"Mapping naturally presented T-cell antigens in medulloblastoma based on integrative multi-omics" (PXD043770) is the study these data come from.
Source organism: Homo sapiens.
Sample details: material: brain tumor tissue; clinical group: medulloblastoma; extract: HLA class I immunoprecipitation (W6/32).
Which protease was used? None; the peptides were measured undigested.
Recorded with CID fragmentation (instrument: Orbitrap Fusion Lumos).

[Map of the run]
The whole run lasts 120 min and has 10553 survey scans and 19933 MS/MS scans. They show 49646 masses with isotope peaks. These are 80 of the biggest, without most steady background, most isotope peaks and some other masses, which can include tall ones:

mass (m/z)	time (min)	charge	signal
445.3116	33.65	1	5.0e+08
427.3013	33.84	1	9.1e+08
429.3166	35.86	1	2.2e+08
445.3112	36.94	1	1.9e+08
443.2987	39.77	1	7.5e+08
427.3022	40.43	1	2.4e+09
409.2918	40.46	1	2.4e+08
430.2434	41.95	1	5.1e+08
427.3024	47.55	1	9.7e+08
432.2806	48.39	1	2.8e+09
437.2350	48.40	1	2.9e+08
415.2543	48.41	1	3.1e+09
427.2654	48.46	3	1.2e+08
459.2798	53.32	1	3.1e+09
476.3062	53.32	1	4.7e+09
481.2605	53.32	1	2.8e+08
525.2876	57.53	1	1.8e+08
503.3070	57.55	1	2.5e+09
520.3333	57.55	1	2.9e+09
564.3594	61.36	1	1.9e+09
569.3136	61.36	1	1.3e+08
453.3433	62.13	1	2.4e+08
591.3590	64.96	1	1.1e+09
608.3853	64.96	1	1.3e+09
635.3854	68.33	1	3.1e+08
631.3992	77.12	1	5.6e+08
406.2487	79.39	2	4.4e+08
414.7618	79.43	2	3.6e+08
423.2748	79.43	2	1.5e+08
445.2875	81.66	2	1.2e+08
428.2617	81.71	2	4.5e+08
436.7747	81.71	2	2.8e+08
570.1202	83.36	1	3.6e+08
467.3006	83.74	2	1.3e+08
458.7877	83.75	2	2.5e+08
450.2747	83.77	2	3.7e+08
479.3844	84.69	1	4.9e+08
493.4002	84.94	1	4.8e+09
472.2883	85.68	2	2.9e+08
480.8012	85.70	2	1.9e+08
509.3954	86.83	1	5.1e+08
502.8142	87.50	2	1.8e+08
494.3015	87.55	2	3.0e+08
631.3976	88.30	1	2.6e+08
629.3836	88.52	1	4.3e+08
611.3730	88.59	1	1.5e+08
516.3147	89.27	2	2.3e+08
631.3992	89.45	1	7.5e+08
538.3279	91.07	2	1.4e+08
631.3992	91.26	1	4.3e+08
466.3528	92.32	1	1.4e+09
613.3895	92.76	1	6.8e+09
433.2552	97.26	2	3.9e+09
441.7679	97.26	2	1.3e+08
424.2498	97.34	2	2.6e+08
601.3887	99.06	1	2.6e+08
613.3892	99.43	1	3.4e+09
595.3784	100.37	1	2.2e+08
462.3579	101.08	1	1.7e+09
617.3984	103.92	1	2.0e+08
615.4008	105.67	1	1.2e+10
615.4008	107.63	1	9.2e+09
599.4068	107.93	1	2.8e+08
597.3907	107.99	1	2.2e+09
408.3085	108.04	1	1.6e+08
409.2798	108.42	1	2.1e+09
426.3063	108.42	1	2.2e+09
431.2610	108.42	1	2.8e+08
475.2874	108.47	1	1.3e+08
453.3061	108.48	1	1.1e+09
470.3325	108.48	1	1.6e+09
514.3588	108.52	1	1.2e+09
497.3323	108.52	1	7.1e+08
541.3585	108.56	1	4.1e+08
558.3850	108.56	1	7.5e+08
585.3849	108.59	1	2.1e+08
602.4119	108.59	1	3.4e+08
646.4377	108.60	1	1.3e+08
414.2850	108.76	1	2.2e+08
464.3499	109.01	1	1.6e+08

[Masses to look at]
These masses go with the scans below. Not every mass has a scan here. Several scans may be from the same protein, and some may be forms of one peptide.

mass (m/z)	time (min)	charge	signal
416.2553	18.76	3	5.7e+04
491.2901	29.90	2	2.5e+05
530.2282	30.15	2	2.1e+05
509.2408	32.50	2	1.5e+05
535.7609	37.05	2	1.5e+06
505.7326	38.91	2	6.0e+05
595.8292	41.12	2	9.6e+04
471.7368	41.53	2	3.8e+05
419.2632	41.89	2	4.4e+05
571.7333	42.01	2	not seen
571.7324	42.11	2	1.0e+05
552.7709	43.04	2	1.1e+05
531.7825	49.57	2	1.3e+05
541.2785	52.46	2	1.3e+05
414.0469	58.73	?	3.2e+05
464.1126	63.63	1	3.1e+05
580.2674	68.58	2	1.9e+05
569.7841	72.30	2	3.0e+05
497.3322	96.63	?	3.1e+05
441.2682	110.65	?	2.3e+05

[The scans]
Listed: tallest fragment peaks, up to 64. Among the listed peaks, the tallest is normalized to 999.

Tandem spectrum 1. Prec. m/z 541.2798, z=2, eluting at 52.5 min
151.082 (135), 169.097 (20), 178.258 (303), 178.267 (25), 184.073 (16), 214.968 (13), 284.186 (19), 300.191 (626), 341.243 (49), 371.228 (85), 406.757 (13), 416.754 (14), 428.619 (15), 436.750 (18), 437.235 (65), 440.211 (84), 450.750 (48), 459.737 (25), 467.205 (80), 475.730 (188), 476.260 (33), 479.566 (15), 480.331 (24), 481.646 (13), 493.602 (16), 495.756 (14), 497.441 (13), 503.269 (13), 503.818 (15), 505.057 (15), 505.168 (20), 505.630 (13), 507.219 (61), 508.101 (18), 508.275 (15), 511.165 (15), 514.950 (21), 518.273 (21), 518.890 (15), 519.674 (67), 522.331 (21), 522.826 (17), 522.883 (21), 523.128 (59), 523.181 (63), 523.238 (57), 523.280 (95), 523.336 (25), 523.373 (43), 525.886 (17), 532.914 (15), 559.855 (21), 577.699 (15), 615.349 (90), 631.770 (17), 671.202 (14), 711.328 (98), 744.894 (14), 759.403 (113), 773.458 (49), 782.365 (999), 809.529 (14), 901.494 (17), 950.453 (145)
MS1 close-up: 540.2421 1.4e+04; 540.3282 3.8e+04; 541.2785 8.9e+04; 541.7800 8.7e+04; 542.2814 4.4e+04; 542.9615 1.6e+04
Fragment annotation:
300.191  y3
371.228  y4
615.349  y6
467.205  b3
711.328  b5
782.365  b6
440.211  b7++
950.453  b8
475.730  b8++
169.097  int(AP)
Possible sequences:
1) RYM(+15.99)PFAPAI (prob. 0.99)

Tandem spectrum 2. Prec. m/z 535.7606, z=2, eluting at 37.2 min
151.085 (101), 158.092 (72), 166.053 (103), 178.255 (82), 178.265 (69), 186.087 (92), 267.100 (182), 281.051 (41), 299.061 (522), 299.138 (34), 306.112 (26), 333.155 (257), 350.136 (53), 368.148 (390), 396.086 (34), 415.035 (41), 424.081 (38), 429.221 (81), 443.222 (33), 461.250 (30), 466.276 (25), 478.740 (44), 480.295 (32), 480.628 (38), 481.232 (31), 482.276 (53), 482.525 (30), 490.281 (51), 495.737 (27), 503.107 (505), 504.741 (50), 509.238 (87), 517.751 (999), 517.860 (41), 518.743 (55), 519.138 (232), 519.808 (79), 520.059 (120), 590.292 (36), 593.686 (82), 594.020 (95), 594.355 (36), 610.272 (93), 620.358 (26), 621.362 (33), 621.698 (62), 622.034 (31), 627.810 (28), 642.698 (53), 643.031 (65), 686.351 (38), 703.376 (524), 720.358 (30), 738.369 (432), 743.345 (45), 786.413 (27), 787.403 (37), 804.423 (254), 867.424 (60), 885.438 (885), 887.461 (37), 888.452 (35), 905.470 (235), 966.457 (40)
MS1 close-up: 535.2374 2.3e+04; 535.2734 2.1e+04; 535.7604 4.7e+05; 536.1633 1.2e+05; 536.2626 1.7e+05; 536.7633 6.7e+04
Fragment annotation:
166.053  y1
267.100  y2
368.148  y3
481.232  y4
610.272  y5
738.369  y6
885.438  y7
443.222  y7++
478.740  y8++
186.087  b2
333.155  b3
461.250  b4
590.292  b5
703.376  b6
804.423  b7
905.470  b8
350.136  y3-H2O
720.358  y6-H2O
867.424  y7-H2O
686.351  b6-NH3
786.413  b7-H2O
787.403  b7-NH3
887.461  b8-H2O
888.452  b8-NH3
158.092  a2
Possible sequences:
1) NAFKEITTM(+15.99) (prob. 0.99)

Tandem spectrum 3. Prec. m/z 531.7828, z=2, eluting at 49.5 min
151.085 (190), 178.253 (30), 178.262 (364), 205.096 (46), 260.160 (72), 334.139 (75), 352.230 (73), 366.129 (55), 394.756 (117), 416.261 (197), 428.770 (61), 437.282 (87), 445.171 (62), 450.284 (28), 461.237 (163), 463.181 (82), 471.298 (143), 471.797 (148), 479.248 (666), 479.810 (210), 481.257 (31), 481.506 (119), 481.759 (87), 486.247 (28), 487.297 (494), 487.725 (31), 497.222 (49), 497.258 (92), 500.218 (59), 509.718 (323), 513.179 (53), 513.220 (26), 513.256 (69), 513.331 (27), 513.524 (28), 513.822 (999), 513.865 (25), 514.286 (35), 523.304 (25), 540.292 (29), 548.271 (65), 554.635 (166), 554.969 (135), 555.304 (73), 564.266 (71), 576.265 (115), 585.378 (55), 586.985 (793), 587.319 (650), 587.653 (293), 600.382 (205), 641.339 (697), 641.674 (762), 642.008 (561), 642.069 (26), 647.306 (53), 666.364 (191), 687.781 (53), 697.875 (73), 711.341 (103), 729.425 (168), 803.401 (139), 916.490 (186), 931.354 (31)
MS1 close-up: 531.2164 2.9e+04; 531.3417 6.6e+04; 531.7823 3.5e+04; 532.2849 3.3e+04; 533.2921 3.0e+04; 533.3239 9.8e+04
Fragment annotation:
260.160  y2
416.261  y3
487.297  y4
600.382  y5
729.425  y6
205.096  b2
334.139  b3
463.181  b4
576.265  b5
647.306  b6
803.401  b7
916.490  b8
445.171  b4-H2O
548.271  a5
Possible sequences:
1) FGEEIARLQ (prob. 0.99)

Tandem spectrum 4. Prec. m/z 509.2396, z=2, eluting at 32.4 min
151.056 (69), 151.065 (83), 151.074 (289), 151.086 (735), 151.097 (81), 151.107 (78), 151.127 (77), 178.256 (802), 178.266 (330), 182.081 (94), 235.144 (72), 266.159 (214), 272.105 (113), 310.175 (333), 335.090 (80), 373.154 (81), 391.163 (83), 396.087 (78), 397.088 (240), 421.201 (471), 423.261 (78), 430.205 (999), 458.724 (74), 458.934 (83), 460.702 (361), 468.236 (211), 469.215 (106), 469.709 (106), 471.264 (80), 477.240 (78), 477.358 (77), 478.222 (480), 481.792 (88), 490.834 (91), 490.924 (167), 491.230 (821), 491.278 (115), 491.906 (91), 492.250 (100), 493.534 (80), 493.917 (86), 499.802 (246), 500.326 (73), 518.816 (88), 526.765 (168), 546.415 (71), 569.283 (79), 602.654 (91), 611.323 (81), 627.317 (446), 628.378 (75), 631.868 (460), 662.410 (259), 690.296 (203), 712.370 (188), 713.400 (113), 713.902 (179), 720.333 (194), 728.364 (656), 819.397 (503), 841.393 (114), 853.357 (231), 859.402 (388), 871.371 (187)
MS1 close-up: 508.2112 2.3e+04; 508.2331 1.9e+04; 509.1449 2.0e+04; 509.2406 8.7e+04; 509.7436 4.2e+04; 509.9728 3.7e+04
Fragment annotation:
310.175  y2
423.261  y3
627.317  y5
728.364  y6
859.402  y7
430.205  y7++
391.163  b4
871.371  b8
841.393  y7-H2O
421.201  y7-H2O++
272.105  b3-H2O
373.154  b4-H2O
690.296  b7-H2O
853.357  b8-H2O
477.240  parent-CH4SO++
Possible sequences:
1) GTMTGM(+15.99)LYK (prob. 0.99)

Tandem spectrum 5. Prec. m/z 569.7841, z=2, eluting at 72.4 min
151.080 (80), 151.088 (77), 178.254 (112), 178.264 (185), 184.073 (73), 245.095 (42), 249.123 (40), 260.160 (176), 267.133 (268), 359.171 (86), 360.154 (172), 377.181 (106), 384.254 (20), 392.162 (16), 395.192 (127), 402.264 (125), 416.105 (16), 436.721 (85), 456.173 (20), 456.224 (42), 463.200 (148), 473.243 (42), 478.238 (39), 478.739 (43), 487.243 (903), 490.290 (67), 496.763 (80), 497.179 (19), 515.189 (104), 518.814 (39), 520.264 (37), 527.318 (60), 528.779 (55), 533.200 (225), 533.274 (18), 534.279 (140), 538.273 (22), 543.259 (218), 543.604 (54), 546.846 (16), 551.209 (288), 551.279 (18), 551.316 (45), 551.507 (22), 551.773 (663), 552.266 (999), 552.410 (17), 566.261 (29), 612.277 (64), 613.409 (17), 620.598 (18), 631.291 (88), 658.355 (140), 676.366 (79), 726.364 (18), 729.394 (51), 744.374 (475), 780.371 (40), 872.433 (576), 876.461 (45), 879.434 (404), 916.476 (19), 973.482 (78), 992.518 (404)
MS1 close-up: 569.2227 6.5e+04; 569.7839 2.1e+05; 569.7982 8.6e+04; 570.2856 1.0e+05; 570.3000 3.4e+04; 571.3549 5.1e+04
Fragment annotation:
267.133  y2
395.192  y3
676.366  y6
245.095  b2
392.162  b3
463.200  b4
631.291  b6
744.374  b7
872.433  b8
973.482  b9
249.123  y2-H2O
377.181  y3-H2O
658.355  y6-H2O
729.394  y7-H2O
876.461  y8-H2O
726.364  b7-H2O
Possible sequences:
1) M(+15.99)PFAPAIQTF (prob. 0.99)

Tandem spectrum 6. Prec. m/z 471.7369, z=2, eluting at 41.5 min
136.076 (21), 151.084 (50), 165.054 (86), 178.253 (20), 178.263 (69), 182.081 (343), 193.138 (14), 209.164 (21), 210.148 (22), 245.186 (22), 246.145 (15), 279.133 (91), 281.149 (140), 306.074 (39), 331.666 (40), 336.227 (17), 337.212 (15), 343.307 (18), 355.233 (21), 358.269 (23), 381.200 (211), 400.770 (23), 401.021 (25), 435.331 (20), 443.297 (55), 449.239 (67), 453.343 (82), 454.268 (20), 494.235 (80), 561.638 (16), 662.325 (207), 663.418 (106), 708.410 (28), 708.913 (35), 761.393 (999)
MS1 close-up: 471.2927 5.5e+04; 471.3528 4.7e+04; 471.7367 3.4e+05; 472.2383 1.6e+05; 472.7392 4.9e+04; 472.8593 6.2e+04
Fragment annotation:
182.081  y1
281.149  y2
449.239  y4
494.235  b5
662.325  b7
761.393  b8
136.076  Y immonium
Possible sequences:
1) NPAPNPAVY (prob. 0.90)

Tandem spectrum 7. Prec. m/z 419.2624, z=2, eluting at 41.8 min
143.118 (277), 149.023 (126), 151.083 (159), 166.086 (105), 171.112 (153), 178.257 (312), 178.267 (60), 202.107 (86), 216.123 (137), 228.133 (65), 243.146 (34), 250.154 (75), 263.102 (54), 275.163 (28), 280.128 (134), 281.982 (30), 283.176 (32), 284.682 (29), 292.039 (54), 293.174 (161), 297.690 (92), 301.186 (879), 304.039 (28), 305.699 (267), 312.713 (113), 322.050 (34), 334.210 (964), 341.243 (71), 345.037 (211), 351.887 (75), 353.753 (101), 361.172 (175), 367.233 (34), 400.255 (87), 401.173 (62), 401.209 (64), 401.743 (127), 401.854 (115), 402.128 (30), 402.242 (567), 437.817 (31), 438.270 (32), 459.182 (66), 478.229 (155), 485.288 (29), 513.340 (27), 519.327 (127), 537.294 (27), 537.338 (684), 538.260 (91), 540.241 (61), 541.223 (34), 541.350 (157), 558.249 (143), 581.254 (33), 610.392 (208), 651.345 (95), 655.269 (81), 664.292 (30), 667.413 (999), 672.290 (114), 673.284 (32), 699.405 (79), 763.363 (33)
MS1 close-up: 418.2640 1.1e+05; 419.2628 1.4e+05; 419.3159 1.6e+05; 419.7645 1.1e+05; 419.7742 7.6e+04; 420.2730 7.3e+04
Fragment annotation:
301.186  y3
400.255  y4
513.340  y5
610.392  y6
305.699  y6++
667.413  y7
334.210  y7++
171.112  b2
228.133  b3
438.270  b5
537.338  b6
283.176  y3-H2O
519.327  b6-H2O
143.118  a2
367.233  int(GPLV)
Possible sequences:
1) GLGPLVPGK (prob. 0.99)

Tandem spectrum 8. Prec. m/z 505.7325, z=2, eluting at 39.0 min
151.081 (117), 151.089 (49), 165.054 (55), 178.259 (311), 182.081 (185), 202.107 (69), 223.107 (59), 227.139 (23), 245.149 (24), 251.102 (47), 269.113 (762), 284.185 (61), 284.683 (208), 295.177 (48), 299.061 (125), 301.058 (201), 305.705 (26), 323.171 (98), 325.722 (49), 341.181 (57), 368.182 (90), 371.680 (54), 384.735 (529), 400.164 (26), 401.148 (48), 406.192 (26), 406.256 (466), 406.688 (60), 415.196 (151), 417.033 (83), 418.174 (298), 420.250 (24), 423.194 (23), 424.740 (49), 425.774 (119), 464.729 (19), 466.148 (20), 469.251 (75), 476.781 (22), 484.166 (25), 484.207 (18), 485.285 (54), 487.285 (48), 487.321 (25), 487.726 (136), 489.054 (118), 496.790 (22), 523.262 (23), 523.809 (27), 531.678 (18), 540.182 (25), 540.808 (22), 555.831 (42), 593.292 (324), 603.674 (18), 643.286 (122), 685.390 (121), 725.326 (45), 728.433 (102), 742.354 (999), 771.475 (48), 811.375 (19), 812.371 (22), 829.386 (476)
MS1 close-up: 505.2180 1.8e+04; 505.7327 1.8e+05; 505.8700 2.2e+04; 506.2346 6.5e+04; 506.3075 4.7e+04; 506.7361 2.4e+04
Fragment annotation:
182.081  y1
269.113  y2
368.182  y3
593.292  y5
418.174  b4
643.286  b6
742.354  b7
829.386  b8
251.102  y2-H2O
400.164  b4-H2O
401.148  b4-NH3
725.326  b7-NH3
Possible sequences:
1) QAAM(+15.99)PQVSY (prob. 0.99)

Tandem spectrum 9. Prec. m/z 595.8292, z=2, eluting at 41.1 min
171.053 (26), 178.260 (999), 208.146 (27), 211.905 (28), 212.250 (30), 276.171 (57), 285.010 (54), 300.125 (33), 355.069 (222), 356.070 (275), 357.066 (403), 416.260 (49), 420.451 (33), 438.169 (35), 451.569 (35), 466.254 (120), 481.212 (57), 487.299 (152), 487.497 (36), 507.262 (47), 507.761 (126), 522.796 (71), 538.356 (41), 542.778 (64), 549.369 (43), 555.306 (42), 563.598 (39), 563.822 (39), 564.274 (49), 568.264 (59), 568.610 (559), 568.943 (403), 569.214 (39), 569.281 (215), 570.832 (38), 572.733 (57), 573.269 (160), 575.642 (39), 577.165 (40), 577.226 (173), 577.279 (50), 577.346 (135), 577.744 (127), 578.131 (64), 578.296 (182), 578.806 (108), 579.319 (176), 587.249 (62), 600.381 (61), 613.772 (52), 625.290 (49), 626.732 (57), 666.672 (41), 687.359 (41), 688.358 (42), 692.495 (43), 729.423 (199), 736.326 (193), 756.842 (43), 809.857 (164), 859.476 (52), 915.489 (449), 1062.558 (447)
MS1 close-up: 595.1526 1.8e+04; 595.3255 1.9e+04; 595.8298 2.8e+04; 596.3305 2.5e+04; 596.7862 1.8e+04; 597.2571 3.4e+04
Against scan 3, the neutral mass is about 128.09 Da heavier. Recurring here: that scan's y3, y4, y5 and y6.
Fragment annotation:
416.260  y3
487.299  y4
600.381  y5
729.423  y6
915.489  y8
1062.558  y9
276.171  b2
466.254  b8++
522.796  b9++
573.269  b5-H2O
Possible sequences:
1) KFGEEIARLQ (prob. 0.99)

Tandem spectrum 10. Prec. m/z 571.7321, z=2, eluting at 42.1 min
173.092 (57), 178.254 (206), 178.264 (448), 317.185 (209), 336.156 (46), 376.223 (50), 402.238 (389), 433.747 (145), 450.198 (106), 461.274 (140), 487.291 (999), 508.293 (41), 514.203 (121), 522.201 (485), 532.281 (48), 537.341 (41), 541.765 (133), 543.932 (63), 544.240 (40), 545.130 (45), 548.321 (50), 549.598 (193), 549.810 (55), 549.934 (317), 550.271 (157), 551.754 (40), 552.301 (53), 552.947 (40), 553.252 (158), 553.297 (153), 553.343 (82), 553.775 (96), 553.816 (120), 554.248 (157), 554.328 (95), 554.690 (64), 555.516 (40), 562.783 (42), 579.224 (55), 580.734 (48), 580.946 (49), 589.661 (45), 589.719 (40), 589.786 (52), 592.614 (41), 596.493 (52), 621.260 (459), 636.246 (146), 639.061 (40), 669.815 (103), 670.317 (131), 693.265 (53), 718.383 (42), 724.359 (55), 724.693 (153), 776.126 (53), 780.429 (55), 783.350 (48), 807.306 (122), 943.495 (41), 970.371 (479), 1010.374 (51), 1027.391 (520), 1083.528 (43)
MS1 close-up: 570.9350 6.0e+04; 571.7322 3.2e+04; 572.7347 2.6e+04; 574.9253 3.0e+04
Fragment annotation:
173.092  y2
336.156  y3
450.198  y4
621.260  y7
522.201  b5
579.224  b6
636.246  b7
693.265  b8
807.306  b9
970.371  b10
1027.391  b11
1010.374  b11-NH3
Possible sequences:
1) M(+15.99)GGPYGGGNYGP (prob. 0.99)

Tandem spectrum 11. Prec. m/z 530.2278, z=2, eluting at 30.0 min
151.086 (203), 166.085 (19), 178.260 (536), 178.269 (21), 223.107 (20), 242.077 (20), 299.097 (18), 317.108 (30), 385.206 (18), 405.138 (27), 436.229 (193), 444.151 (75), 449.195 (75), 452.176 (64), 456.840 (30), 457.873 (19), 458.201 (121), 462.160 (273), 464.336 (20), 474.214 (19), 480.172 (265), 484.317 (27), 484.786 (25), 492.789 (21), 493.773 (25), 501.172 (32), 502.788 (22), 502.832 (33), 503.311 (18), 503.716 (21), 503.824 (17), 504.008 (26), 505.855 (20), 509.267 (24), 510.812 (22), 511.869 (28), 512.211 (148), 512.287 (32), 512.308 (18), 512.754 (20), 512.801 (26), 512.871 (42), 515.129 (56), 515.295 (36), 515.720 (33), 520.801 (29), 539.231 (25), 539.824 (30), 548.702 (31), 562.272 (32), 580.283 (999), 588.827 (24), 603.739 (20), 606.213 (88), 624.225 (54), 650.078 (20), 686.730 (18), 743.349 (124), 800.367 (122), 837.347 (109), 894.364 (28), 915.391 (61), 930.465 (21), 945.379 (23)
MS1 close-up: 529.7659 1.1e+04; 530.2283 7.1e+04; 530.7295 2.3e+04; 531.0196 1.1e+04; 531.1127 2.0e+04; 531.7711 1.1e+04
Fragment annotation:
166.085  y1
223.107  y2
436.229  y4
580.283  y6
743.349  y7
800.367  y8
915.391  y9
458.201  y9++
317.108  b4
480.172  b5
624.225  b7
837.347  b9
894.364  b10
562.272  y6-H2O
449.195  y9-H2O++
242.077  b3-H2O
299.097  b4-H2O
462.160  b5-H2O
606.213  b7-H2O
452.176  a5
Possible sequences:
1) GSDGYGSGRGF (prob. 0.99)

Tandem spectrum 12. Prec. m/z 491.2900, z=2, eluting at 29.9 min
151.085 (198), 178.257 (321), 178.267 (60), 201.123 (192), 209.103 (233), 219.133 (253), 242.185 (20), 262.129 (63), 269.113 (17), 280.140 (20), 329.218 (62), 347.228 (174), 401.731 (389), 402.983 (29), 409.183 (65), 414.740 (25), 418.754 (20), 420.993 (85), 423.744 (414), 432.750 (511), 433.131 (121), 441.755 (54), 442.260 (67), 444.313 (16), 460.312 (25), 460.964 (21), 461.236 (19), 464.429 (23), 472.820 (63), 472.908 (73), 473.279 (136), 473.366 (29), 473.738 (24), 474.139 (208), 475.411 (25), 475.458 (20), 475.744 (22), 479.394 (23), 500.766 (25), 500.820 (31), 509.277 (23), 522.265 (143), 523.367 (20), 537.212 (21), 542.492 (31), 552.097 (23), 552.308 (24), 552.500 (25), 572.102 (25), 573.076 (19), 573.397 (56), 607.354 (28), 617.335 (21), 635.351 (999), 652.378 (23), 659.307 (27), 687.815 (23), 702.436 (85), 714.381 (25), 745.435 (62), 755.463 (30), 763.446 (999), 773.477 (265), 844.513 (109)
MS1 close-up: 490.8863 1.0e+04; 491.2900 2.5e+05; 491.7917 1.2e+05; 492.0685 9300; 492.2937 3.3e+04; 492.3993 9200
Fragment annotation:
219.133  y2
347.228  y3
460.312  y4
573.397  y5
702.436  y6
773.477  y7
844.513  y8
209.103  b2
280.140  b3
409.183  b4
522.265  b5
635.351  b6
763.446  b7
432.750  b8++
201.123  y2-H2O
329.218  y3-H2O
755.463  y7-H2O
262.129  b3-H2O
617.335  b6-H2O
745.435  b7-H2O
423.744  b8-H2O++
607.354  a6
242.185  int(IK)
Possible sequences:
1) HAAELIKTV (prob. 0.99)

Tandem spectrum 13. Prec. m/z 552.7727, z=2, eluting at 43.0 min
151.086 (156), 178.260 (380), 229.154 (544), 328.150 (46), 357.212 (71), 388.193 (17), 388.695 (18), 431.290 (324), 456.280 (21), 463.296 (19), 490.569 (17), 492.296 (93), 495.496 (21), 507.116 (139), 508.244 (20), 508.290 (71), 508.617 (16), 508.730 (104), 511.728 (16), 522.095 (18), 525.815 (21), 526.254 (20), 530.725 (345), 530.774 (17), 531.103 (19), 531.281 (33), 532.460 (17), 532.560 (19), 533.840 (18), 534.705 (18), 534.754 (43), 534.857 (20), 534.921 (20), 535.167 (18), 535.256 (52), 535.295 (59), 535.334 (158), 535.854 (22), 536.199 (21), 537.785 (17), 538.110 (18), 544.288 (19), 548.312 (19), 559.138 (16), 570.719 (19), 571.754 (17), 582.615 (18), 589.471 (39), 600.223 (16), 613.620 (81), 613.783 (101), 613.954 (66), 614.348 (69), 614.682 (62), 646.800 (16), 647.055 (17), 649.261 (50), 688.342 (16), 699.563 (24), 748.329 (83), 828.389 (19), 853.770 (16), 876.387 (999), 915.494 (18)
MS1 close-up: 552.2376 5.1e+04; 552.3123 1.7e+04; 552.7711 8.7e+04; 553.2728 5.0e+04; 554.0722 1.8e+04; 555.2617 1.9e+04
Fragment annotation:
229.154  y2
357.212  y3
456.280  y4
915.494  y8
649.261  b5
748.329  b6
876.387  b7
Possible sequences:
1) (+42.01)-M(+15.99)DTSRVQPI (prob. 0.95)

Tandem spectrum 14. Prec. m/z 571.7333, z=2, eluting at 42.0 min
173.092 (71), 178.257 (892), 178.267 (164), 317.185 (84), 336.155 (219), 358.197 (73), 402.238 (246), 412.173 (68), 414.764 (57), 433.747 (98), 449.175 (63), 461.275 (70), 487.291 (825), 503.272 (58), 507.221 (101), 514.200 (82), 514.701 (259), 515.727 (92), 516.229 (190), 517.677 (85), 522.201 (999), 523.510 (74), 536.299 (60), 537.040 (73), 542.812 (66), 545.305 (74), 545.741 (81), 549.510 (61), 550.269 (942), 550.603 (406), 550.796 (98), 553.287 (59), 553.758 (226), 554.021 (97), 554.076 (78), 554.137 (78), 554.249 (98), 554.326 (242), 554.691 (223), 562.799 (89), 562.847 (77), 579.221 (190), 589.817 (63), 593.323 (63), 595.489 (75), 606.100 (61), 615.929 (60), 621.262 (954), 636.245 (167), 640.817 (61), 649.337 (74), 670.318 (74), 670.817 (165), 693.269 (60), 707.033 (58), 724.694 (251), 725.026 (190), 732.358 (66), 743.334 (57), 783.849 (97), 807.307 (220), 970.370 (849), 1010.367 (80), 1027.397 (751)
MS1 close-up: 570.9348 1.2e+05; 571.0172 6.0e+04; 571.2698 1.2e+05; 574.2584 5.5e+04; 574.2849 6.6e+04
The same precursor as scan 10 and at about the same time. Shared peaks include that scan's b7, b8, b9, b10, b11, y2, y3 and y7.
Fragment annotation:
173.092  y2
336.155  y3
507.221  y5
621.262  y7
522.201  b5
579.221  b6
636.245  b7
693.269  b8
807.307  b9
970.370  b10
1027.397  b11
1010.367  b11-NH3
Possible sequences:
1) M(+15.99)GGPYGGGNYGP (prob. 0.99)

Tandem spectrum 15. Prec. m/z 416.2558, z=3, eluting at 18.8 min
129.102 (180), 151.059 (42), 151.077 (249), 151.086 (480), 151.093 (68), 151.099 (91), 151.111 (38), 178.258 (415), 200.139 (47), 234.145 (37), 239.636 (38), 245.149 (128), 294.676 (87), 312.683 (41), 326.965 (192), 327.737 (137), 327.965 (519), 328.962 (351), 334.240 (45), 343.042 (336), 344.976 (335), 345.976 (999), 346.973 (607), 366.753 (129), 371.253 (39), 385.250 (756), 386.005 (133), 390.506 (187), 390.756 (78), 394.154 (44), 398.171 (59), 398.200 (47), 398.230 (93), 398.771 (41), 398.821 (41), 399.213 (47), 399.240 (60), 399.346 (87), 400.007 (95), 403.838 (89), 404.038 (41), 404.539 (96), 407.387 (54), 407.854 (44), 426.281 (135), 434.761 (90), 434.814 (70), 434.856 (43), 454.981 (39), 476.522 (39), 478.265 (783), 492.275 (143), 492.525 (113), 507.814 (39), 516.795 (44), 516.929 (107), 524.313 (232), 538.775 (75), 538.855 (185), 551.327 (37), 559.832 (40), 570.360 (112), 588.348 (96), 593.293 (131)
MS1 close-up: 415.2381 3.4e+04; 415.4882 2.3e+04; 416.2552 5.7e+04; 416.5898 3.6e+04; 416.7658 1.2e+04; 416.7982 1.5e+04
Fragment annotation:
234.145  y2
478.265  y4
239.636  y4++
593.293  y5
524.313  y9++
200.139  b2
327.737  b6++
385.250  b7++
129.102  y1-H2O
Possible sequences:
1) AKKKVVDPFSK (prob. 0.90)

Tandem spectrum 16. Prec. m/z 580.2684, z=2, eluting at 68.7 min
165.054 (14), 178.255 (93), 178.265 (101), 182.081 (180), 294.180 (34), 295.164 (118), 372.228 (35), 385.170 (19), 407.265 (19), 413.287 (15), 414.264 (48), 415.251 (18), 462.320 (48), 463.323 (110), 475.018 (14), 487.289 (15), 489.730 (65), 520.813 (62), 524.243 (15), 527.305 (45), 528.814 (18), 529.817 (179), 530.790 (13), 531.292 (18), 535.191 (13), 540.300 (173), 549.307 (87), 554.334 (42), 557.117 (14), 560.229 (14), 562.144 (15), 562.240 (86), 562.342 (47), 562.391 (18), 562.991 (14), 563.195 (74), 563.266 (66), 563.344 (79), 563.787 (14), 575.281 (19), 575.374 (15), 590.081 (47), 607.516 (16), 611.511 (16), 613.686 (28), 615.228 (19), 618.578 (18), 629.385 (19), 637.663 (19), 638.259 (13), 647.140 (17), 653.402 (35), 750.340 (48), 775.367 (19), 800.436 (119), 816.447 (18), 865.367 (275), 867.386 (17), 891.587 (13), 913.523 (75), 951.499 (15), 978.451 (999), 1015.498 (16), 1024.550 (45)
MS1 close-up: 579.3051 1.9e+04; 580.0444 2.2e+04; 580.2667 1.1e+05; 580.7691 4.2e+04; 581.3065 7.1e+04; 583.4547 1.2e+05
Fragment annotation:
182.081  y1
295.164  y2
775.367  y6
385.170  b4
750.340  b7
865.367  b8
978.451  b9
489.730  b9++
Possible sequences:
1) (+42.01)-ADGVDHIDIY (prob. 0.90)

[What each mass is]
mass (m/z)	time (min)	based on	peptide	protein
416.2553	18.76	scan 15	AKKKVVDPFSK	RPS3A
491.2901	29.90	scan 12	HAAELIKTV	PDCD6IP
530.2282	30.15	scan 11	GSDGYGSGRGF	HNRNPA2B1
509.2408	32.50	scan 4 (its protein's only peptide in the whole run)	GTMTGM(+15.99)LYK	TIMM23B (or a close relative) (rests on one peptide)
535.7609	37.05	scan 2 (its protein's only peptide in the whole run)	NAFKEITTM(+15.99)	GTF2B (rests on one peptide)
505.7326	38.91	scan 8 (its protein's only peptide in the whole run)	QAAM(+15.99)PQVSY	PNMA1 (rests on one peptide)
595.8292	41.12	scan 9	KFGEEIARLQ	PDCD6IP
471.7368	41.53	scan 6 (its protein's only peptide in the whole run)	NPAPNPAVY	PPP1R8 (rests on one peptide)
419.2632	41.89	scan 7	GLGPLVPGK	MAFG
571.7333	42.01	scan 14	M(+15.99)GGPYGGGNYGP	HNRNPA2B1
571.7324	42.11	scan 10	M(+15.99)GGPYGGGNYGP	HNRNPA2B1
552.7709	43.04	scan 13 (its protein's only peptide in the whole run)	(+42.01)-M(+15.99)DTSRVQPI	RPS28 (rests on one peptide)
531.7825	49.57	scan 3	FGEEIARLQ	PDCD6IP
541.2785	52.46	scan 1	RYM(+15.99)PFAPAI	UBA7
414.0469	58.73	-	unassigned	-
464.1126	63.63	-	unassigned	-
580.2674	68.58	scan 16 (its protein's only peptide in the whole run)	(+42.01)-ADGVDHIDIY	CPSF6 (rests on one peptide)
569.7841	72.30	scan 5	M(+15.99)PFAPAIQTF	UBA7
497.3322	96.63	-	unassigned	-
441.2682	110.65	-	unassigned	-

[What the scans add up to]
- Scans 1 and 5: 2 peptides of Ubiquitin-like modifier-activating enzyme 7 (UBA7, P41226). These scans cover residues 895-906 of its 1012 residues.
- Scans 3, 9 and 12: 3 peptides of Programmed cell death 6-interacting protein (PDCD6IP, Q8WUM4). These scans cover residues 269-287 of its 868 residues.
- Scans 10, 11 and 14: 2 peptides of Heterogeneous nuclear ribonucleoproteins A2/B1 (HNRNPA2B1, P22626). These scans cover residues 230-240 and 327-338 of its 353 residues.